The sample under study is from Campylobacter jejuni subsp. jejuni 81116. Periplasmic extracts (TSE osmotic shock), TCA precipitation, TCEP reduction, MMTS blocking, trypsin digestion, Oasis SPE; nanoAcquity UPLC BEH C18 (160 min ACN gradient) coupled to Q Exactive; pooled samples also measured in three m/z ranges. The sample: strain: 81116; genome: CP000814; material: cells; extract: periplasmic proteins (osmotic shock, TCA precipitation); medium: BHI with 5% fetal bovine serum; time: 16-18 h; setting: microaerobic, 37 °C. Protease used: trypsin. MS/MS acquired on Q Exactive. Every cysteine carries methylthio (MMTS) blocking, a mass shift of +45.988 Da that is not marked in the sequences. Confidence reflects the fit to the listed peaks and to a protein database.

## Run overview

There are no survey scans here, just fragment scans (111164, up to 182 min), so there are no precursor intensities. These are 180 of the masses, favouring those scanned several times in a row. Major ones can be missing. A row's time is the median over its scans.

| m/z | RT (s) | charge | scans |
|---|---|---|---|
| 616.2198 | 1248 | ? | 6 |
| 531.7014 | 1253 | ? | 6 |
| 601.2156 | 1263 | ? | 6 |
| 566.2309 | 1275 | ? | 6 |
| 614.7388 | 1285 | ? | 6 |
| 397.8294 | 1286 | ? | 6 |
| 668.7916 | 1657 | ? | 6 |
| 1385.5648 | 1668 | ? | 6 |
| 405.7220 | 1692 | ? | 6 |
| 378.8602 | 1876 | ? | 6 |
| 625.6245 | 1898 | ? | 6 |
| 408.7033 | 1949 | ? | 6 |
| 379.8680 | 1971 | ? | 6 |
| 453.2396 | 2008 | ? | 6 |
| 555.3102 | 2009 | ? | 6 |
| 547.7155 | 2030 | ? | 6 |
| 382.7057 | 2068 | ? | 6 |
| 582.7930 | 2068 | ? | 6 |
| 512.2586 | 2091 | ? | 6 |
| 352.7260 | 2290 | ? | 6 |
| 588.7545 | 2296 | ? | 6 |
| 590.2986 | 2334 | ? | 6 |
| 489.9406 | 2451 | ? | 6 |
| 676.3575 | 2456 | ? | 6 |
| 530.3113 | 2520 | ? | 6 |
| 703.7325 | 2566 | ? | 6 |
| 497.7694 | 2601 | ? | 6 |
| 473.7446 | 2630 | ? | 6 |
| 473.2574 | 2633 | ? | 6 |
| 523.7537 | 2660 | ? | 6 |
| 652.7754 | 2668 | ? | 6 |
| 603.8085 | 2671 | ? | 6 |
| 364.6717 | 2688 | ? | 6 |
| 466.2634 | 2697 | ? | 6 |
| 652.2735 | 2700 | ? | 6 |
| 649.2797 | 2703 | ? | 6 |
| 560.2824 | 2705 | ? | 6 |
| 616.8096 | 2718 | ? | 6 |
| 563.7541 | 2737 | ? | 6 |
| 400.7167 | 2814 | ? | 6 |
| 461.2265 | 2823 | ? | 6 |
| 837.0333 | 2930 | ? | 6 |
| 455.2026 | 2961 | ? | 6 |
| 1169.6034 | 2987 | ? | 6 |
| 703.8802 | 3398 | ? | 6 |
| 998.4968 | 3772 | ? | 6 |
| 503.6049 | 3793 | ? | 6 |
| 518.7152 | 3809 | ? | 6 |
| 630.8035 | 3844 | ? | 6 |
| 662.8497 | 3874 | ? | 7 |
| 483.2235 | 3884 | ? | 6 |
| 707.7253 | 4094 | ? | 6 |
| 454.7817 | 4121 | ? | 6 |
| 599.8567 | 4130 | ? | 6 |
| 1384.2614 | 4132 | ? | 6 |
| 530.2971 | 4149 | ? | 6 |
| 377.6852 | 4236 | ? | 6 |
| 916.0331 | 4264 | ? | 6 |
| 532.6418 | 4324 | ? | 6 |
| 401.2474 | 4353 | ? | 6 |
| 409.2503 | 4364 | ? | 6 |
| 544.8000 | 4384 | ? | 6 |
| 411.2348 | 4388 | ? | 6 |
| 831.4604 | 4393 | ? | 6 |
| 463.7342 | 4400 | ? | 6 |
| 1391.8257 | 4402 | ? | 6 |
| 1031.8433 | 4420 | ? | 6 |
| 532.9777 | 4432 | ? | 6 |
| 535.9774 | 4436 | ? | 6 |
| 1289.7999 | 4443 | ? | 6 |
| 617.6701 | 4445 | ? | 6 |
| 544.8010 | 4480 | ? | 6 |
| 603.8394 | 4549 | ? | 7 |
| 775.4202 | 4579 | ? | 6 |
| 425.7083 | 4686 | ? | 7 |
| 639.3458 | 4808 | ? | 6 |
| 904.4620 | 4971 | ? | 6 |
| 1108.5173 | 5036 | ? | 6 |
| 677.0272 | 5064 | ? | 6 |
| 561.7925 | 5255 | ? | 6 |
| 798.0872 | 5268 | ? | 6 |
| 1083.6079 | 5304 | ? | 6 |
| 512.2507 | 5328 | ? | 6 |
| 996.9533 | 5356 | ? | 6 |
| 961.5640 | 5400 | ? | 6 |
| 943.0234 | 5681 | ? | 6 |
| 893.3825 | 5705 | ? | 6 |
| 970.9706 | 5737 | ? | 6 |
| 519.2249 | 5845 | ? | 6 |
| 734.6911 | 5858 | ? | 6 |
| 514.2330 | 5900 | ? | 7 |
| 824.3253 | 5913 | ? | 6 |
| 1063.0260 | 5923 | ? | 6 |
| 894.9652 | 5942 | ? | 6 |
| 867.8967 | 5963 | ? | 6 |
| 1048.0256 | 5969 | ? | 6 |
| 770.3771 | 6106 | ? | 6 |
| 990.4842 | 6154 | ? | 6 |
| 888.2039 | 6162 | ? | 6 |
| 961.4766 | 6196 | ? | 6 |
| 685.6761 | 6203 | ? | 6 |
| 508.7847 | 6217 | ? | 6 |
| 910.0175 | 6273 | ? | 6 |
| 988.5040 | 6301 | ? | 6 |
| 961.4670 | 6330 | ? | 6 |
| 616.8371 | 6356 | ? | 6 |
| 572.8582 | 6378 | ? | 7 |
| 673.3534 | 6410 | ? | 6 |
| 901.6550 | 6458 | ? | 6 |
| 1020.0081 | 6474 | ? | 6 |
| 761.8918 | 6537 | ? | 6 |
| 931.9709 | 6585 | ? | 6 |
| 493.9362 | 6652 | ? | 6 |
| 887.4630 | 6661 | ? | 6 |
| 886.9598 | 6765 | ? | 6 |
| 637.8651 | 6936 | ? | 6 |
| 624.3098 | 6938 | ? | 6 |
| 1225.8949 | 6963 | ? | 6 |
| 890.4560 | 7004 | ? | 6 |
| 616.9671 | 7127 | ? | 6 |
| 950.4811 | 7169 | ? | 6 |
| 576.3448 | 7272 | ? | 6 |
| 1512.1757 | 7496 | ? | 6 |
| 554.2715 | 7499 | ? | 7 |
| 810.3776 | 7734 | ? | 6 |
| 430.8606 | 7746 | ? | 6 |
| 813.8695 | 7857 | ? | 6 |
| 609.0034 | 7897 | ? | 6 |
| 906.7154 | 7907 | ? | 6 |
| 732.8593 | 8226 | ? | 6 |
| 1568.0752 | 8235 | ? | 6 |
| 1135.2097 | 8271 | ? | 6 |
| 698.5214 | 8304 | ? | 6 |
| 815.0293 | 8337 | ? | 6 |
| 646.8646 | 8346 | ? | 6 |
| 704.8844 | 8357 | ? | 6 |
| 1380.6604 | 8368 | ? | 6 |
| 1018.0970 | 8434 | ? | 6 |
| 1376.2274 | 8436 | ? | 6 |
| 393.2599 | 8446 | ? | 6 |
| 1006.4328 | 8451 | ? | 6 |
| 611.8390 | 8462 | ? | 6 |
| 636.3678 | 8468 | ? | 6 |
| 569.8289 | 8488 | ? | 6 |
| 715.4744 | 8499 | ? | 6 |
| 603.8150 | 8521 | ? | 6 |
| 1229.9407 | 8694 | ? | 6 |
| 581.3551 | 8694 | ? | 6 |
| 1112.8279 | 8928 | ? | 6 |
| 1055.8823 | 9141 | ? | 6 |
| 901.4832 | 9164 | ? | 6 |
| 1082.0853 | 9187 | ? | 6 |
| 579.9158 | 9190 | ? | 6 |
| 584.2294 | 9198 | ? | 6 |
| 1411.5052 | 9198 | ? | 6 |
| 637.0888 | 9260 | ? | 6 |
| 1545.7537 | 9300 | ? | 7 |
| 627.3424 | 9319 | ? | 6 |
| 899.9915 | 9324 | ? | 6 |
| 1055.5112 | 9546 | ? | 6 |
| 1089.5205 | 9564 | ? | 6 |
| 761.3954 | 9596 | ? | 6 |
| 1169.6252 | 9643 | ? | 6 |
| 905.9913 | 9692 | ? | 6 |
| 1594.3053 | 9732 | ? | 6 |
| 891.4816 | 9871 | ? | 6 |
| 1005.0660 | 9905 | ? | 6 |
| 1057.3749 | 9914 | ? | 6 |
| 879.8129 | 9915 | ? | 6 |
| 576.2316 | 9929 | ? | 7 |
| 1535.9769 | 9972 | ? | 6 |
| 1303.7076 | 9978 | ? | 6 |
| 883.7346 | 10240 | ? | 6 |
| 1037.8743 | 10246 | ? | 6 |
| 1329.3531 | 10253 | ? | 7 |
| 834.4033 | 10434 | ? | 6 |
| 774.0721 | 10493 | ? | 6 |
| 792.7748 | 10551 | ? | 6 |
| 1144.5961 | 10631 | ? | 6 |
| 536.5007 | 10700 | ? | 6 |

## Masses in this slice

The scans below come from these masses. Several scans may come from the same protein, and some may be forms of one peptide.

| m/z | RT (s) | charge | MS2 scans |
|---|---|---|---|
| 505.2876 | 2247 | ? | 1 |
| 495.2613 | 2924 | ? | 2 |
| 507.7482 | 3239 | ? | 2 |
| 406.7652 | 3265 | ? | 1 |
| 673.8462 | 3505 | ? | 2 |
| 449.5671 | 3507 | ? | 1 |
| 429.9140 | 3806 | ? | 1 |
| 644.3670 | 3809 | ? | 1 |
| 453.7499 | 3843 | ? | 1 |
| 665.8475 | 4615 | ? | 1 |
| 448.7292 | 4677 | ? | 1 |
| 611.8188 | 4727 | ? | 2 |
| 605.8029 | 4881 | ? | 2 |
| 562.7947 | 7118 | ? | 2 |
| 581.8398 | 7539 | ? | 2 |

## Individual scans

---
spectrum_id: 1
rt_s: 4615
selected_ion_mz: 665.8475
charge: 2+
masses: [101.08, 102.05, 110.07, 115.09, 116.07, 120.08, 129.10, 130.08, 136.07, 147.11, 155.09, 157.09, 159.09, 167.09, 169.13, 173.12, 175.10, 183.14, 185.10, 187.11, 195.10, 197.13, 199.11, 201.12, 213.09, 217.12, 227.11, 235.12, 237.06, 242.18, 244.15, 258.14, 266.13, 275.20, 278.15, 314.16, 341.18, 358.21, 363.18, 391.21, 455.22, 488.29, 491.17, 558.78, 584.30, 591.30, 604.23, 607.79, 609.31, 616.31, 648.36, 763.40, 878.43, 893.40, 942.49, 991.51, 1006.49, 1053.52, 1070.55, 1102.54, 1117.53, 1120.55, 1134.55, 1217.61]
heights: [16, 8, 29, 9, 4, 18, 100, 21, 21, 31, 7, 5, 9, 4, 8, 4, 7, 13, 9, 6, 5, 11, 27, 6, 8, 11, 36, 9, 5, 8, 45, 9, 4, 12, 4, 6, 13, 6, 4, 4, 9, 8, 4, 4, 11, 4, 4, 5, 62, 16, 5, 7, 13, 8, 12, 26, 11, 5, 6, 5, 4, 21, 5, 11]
Annotation: y6 at 763.40, y7 at 878.43, y8 at 991.51, y9 at 1120.55, y10 at 1217.61, y10 2+ at 609.31, y1-H2O at 129.10, y9-H2O at 1102.54, imm. E at 102.05
Top candidate: IPELDDEMLKK
Reliability: 99%
Source protein: Trigger factor (tig, A8FJZ4)

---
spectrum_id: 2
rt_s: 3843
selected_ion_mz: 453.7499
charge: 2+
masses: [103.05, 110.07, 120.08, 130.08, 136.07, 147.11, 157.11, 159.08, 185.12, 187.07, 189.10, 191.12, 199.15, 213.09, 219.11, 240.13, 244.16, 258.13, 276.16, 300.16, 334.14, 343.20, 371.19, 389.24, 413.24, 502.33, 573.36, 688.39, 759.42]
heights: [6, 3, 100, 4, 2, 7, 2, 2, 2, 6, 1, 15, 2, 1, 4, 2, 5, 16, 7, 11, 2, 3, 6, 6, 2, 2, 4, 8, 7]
Annotation: y1 at 147.11, y2 at 276.16, y3 at 389.24, y4 at 502.33, y5 at 573.36, y6 at 688.39, y7 at 759.42, b2 at 219.11, b3 at 334.14, a2 at 191.12, internal AD at 187.07, internal DAL at 300.16, internal ADAL at 371.19, internal DALI at 413.24, imm. F at 120.08
Top candidate: FADALIEK
Reliability: 99%
Source protein: Trigger factor (tig, A8FJZ4)

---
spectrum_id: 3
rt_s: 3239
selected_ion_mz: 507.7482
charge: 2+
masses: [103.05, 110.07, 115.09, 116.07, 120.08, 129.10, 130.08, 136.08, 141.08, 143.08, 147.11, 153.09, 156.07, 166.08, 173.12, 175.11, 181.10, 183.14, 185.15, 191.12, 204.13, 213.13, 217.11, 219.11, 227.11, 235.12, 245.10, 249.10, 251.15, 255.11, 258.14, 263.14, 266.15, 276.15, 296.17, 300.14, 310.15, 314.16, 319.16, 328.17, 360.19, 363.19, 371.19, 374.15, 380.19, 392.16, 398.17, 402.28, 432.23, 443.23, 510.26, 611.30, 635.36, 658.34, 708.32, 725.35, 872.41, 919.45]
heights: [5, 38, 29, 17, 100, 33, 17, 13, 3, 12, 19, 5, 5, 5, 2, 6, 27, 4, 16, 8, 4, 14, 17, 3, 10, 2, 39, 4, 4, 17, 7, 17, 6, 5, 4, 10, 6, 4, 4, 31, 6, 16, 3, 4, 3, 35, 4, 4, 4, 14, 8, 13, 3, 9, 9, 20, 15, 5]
Annotation: y1 at 147.11, y2 at 276.15, y3 at 363.19, y4 at 510.26, y5 at 611.30, y6 at 725.35, y7 at 872.41, b2 at 143.08, y6-NH3 at 708.32, a2 at 115.09, imm. F at 120.08
Top candidate: AAFNTFSEK
Reliability: 99%
Source protein: Trigger factor (tig, A8FJZ4)

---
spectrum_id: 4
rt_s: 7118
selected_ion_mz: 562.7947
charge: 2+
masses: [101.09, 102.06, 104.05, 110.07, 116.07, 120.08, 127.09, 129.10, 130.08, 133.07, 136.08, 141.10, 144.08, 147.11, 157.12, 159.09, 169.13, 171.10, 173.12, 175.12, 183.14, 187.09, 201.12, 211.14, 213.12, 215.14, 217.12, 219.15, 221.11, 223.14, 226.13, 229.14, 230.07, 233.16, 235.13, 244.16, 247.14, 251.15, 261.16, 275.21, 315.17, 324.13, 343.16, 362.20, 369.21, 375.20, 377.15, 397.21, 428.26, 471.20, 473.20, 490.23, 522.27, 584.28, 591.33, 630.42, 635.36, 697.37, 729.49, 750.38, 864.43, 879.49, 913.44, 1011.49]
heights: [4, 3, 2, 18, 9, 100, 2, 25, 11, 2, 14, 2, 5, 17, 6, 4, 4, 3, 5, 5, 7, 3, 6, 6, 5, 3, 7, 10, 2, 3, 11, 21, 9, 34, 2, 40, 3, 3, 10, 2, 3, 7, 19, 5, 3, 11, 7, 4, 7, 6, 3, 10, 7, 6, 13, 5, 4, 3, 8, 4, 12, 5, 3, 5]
Annotation: y2 at 244.16, y4 at 522.27, y5 at 635.36, y7 at 864.43, y8 at 1011.49, b2 at 261.16, b3 at 375.20, b4 at 490.23, b6 at 750.38, y1-H2O at 129.10, b4-NH3 at 473.20, a2 at 233.16, internal NDI at 343.16, imm. M at 104.05, imm. F at 120.08
Top candidate: LFNDIFMPK
Reliability: 99%
Source protein: Trigger factor (tig, A8FJZ4)

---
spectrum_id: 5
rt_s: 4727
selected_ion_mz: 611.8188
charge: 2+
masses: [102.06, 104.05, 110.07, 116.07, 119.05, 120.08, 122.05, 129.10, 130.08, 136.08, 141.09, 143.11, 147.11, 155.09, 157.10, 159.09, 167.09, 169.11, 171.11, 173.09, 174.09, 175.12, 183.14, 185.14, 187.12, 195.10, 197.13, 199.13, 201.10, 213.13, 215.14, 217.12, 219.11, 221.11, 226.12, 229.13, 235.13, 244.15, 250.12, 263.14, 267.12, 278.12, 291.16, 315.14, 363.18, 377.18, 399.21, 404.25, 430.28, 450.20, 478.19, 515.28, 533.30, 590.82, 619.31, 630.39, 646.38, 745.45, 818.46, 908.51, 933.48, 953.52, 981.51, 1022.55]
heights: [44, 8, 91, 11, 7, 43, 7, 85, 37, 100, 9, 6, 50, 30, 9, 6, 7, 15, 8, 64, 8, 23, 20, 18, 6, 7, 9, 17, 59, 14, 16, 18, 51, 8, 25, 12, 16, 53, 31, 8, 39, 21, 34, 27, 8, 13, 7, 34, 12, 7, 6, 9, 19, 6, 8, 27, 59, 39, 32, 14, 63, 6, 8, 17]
Annotation: y3 at 291.16, y4 at 404.25, y5 at 533.30, y6 at 646.38, y7 at 745.45, y8 at 908.51, y9 at 1022.55, b4 at 478.19, y2-NH3 at 217.12, y5-H2O at 515.28, a2 at 173.09, a4 at 450.20, internal NYV at 377.18, imm. E at 102.06, imm. Y at 136.08, a2 isotope at 174.09
Top candidate: AENYVLEIGSK
Reliability: 99%
Source protein: Trigger factor (tig, A8FJZ4)

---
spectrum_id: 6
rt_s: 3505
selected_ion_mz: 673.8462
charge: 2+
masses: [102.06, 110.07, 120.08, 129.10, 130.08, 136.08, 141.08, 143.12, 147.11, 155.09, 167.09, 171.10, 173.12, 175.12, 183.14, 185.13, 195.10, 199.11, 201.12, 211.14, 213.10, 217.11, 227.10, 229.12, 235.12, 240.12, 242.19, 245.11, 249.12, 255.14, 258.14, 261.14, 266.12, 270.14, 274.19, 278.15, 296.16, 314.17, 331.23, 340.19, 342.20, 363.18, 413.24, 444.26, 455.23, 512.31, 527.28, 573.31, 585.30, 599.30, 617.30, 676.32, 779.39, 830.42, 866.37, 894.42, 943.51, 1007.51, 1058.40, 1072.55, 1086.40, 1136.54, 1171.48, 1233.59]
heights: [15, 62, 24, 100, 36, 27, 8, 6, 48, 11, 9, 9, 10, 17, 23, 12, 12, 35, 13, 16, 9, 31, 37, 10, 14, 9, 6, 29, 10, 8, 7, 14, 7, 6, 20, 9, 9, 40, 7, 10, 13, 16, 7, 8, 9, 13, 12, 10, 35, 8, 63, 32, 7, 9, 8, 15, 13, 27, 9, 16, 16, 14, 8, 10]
Relative to scan 1, this peptide measures about 16.00 Da heavier. Moved by the same mass: scan 1's y6 to 779.39, y7 to 894.42, y8 to 1007.51, y9 to 1136.54, y10 to 1233.59.
Annotation: y1 at 147.11, y6 at 779.39, y7 at 894.42, y8 at 1007.51, y9 at 1136.54, y10 at 1233.59, y10 2+ at 617.30, b2 at 211.14, b3 at 340.19, y7-CH4SO at 830.42, y8-CH4SO at 943.51, y9-CH4SO at 1072.55, y10-CH4SO 2+ at 585.30, imm. E at 102.06
Top candidate: IPELDDEM(+15.99)LKK
Reliability: 99%
Source protein: Trigger factor (tig, A8FJZ4)

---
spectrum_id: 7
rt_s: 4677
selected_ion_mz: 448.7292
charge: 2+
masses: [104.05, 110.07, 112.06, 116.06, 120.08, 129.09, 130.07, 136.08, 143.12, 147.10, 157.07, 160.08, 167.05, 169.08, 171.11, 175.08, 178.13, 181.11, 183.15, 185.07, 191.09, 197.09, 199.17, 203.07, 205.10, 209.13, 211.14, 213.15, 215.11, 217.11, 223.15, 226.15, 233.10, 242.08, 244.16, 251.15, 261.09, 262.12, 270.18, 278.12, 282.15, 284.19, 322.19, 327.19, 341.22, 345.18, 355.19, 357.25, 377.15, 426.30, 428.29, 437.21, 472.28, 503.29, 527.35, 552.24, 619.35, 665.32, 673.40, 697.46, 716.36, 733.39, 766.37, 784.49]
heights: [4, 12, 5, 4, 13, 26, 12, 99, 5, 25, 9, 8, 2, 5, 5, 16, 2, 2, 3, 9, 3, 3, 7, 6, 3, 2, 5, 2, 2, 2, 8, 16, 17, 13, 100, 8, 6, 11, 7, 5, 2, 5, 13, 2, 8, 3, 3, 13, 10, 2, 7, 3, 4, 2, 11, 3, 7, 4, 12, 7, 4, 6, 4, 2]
Annotation: y2 at 244.16, y3 at 357.25, y4 at 472.28, y5 at 619.35, y6 at 733.39, b2 at 278.12, y6-NH3 at 716.36, b2-NH3 at 261.09, internal LP at 211.14, internal NFD at 377.15, imm. F at 120.08, imm. Y at 136.08
Top candidate: YNFDLPK
Reliability: 98%
Source protein: Trigger factor (tig, A8FJZ4)

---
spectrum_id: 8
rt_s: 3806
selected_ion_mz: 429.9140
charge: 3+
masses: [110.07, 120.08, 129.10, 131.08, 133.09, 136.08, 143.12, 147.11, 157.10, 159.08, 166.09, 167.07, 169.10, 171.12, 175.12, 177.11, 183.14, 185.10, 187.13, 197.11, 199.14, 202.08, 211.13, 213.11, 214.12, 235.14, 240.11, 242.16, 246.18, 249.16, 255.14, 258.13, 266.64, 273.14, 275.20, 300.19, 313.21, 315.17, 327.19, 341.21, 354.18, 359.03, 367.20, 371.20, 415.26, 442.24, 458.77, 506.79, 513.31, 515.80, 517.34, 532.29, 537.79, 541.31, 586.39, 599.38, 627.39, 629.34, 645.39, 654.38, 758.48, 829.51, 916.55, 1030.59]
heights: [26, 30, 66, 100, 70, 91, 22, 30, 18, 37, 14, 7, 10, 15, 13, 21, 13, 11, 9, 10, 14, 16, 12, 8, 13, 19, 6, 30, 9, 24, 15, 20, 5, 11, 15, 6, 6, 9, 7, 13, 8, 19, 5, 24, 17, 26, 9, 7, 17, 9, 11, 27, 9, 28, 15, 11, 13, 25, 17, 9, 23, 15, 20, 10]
Annotation: y2 at 275.20, y4 at 517.34, y5 at 645.39, y6 at 758.48, y7 at 829.51, y7 2+ at 415.26, y8 at 916.55, y8 2+ at 458.77, y9 at 1030.59, y9 2+ at 515.80, b2 at 159.08, y5-H2O at 627.39, y9-H2O 2+ at 506.79, b4-H2O at 354.18, a2 at 131.08
Top candidate: SAVNSALQELKK
Reliability: 99%
Source protein: Trigger factor (tig, A8FJZ4)

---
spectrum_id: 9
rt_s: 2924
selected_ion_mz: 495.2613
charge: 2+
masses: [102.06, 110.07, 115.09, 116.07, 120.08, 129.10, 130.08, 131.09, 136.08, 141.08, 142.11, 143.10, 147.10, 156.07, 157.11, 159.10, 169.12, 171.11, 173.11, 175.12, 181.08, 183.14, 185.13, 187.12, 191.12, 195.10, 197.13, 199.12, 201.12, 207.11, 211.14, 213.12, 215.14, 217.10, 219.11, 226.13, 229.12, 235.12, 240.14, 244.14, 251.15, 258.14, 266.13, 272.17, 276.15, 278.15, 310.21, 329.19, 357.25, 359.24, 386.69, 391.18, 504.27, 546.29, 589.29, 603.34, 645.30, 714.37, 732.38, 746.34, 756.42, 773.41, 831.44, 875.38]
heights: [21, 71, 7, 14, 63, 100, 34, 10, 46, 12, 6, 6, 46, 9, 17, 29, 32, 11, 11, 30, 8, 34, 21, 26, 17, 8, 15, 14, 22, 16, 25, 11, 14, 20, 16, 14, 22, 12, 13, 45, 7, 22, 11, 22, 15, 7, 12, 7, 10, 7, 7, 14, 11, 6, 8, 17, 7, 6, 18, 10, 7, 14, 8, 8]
Annotation: y2 at 276.15, y3 at 391.18, y4 at 504.27, y5 at 603.34, y6 at 732.38, y7 at 831.44, b7 at 714.37, b3-H2O at 240.14
Top candidate: ASVEVLDEK
Reliability: 90%
Source protein: Trigger factor (tig, A8FJZ4)

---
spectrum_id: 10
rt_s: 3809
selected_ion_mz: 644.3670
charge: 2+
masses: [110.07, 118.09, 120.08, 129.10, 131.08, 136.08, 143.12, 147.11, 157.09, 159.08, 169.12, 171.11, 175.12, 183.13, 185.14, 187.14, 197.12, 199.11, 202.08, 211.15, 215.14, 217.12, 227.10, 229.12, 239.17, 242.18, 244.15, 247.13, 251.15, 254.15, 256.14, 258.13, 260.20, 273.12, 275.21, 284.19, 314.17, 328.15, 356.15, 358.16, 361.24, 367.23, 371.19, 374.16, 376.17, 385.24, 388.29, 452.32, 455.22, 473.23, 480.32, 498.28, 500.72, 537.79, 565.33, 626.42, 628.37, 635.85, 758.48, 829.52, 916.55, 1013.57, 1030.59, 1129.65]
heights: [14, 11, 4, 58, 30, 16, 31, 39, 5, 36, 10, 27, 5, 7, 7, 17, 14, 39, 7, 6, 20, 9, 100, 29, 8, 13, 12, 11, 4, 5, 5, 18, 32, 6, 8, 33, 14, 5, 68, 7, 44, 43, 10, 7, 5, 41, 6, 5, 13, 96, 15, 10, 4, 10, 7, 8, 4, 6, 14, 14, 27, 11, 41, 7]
The same neutral mass as scan 8, at another charge and at about the same time. The peaks in common include that scan's b2, y2, y6, y7, y8 and y9.
Annotation: y1 at 147.11, y2 at 275.21, y3 at 388.29, y6 at 758.48, y7 at 829.52, y8 at 916.55, y9 at 1030.59, y10 2+ at 565.33, b2 at 159.08, y1-H2O at 129.10, y5-NH3 at 628.37, y9-NH3 at 1013.57, a2 at 131.08, p-NH3 2+ at 635.85, internal NSA at 273.12, internal LQE at 371.19
Top candidate: SAVNSALQELKK
Reliability: 99%
Source protein: Trigger factor (tig, A8FJZ4)

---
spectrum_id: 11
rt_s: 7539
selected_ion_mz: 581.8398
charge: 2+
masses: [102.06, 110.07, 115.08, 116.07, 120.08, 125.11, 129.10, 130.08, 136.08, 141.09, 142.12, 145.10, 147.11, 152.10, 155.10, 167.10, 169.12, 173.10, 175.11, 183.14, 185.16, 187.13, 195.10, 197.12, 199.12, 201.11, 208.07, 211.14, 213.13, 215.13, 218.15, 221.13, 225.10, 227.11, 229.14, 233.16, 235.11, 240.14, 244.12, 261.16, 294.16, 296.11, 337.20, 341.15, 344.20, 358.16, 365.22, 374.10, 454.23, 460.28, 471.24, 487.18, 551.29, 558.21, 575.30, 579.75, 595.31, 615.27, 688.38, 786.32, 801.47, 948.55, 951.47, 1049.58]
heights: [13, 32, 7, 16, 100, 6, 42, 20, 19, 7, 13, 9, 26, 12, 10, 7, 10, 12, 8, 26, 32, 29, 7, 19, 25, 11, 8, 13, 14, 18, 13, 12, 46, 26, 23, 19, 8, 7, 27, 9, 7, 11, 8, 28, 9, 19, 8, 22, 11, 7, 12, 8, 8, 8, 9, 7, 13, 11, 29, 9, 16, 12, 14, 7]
Annotation: y2 at 218.15, y4 at 460.28, y5 at 575.30, y6 at 688.38, y7 at 801.47, y8 at 948.55, y9 at 1049.58, b2 at 215.13, b3-H2O at 344.20, imm. E at 102.06, imm. F at 120.08
Top candidate: LTFIIDELAK
Reliability: 99%
Source protein: Trigger factor (tig, A8FJZ4)

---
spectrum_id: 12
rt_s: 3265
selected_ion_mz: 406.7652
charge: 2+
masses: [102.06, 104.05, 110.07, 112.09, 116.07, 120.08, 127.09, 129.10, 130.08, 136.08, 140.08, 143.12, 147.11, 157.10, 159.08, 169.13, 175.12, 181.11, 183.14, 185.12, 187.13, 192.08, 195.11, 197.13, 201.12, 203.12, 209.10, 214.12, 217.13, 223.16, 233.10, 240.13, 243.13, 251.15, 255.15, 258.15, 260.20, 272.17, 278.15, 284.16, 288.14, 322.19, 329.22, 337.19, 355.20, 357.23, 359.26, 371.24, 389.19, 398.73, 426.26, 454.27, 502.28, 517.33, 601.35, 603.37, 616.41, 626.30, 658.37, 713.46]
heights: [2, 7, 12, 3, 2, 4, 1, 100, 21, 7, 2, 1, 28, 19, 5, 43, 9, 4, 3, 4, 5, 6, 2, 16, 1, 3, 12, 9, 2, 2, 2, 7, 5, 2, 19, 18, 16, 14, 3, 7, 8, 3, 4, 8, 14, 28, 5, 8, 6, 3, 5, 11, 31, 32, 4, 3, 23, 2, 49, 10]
Annotation: y1 at 147.11, y2 at 260.20, y5 at 517.33, y6 at 616.41, y7 at 713.46, y7 2+ at 357.23, b2 at 197.13, b5 at 454.27, y1-H2O at 129.10, a2 at 169.13, internal VSA-H2O at 240.13, internal VSA at 258.15, internal PVS at 284.16, internal PVSA at 355.20
Top candidate: VPVSAVLK
Reliability: 99%
Source protein: Trigger factor (tig, A8FJZ4)

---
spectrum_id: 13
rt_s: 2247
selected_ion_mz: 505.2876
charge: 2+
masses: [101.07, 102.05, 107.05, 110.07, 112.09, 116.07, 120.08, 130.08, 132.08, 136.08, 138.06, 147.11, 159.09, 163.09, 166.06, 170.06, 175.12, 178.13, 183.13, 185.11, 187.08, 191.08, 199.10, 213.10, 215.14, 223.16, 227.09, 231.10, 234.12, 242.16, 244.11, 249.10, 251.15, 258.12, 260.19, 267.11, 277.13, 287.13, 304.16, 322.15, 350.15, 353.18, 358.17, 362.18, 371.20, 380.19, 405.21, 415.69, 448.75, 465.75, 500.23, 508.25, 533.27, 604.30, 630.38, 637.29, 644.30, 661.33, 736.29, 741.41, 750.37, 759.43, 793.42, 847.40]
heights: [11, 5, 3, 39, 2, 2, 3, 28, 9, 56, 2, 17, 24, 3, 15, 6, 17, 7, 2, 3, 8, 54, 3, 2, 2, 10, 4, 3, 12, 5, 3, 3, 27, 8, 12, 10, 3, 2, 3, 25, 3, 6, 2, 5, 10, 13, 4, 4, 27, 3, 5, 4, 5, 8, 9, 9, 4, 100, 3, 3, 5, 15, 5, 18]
Annotation: y1 at 147.11, y5 at 630.38, y6 at 759.43, y7 2+ at 448.75, b2 at 251.15, b3 at 380.19, b6 at 750.37, y6-H2O at 741.41, b3-H2O at 362.18, b5-NH3 at 604.30, a2 at 223.16, internal HEIQ at 508.25, imm. H at 110.07
Top candidate: LHEIQELK
Reliability: 99%
Source protein: Trigger factor (tig, A8FJZ4)
Probable second peptide in the scan: YWGAQTER, charge 2, m/z 505.74; its peaks: y1 at 175.12, y2 at 304.16, b2 at 350.15, y3 at 405.21, y4 at 533.27, y6 at 661.33, y7 at 847.40

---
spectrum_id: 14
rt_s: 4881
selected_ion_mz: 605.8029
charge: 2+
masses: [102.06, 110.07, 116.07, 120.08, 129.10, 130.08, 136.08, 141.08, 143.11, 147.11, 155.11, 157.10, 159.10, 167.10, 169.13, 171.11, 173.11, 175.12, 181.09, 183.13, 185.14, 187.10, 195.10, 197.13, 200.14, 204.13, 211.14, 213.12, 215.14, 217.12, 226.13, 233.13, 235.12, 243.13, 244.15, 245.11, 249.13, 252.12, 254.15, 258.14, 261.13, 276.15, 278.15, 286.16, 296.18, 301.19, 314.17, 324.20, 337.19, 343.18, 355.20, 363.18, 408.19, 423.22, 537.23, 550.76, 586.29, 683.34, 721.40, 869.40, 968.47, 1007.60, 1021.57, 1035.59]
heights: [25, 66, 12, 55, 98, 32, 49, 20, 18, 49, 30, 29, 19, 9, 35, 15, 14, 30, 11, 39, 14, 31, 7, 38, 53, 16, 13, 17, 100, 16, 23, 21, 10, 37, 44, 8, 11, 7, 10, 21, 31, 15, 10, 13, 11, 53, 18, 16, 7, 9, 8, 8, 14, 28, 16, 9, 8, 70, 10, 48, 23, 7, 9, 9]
Annotation: y3 at 423.22, y4 at 586.29, y5 at 683.34, y7 at 869.40, y8 at 968.47, b2 at 243.13, y2-H2O at 258.14, a1 at 102.06, a2 at 215.14, internal PYF at 408.19, internal EPYF at 537.23, imm. F at 120.08, imm. Y at 136.08
Top candidate: ELVGEPYFEK
Reliability: 99%
Source protein: Trigger factor (tig, A8FJZ4)

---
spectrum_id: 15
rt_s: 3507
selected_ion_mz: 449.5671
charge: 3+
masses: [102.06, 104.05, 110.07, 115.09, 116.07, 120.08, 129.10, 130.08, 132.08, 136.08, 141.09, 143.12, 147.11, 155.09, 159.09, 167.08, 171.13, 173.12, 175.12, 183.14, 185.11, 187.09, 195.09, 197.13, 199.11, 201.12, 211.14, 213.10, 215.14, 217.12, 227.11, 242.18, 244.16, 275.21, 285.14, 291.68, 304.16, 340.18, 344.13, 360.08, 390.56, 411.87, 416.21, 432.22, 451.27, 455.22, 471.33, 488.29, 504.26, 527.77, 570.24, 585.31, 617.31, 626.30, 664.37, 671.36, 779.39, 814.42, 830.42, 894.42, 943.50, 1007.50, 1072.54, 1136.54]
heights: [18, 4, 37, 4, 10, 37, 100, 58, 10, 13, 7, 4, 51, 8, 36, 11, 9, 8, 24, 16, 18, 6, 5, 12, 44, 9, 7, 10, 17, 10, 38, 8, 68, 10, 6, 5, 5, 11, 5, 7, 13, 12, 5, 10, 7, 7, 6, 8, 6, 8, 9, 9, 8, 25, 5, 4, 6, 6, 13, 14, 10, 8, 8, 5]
The same neutral mass as scan 6, at another charge and at about the same time. Recurring here: that scan's b3, y1, y6, y7, y8, y9 and y10 2+.
Annotation: y1 at 147.11, y2 at 275.21, y5 at 664.37, y6 at 779.39, y7 at 894.42, y8 at 1007.50, y8 2+ at 504.26, y9 at 1136.54, y10 2+ at 617.31, y10 3+ at 411.87, b3 at 340.18, y4-CH4SO at 471.33, y7-CH4SO at 830.42, y8-CH4SO at 943.50, y9-CH4SO at 1072.54, y10-CH4SO 2+ at 585.31, imm. E at 102.06, imm. M at 104.05
Top candidate: IPELDDEM(+15.99)LKK
Reliability: 90%
Source protein: Trigger factor (tig, A8FJZ4)

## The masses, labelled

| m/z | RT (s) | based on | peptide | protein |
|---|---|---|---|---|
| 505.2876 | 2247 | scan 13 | LHEIQELK | tig |
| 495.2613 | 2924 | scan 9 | ASVEVLDEK | tig |
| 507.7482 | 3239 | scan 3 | AAFNTFSEK | tig |
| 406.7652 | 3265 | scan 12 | VPVSAVLK | tig |
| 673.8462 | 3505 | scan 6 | IPELDDEM(+15.99)LKK | tig |
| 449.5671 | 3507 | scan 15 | IPELDDEM(+15.99)LKK | tig |
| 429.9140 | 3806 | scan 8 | SAVNSALQELKK | tig |
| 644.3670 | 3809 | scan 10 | SAVNSALQELKK | tig |
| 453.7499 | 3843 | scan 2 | FADALIEK | tig |
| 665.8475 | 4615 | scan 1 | IPELDDEMLKK | tig |
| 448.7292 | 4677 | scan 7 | YNFDLPK | tig |
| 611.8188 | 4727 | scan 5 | AENYVLEIGSK | tig |
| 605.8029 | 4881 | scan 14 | ELVGEPYFEK | tig |
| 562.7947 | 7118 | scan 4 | LFNDIFMPK | tig |
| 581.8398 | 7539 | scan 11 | LTFIIDELAK | tig |

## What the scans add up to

- Scans 1, 2, 3, 4, 5, 6, 7, 8, 9, 10, 11, 12, 13, 14 and 15: 12 peptides of Trigger factor (tig, A8FJZ4). These scans cover residues 49-56, 73-84, 88-97, 186-196, 241-259, 267-275, 297-311, 324-332, 361-370 and 421-429 of its 444 residues.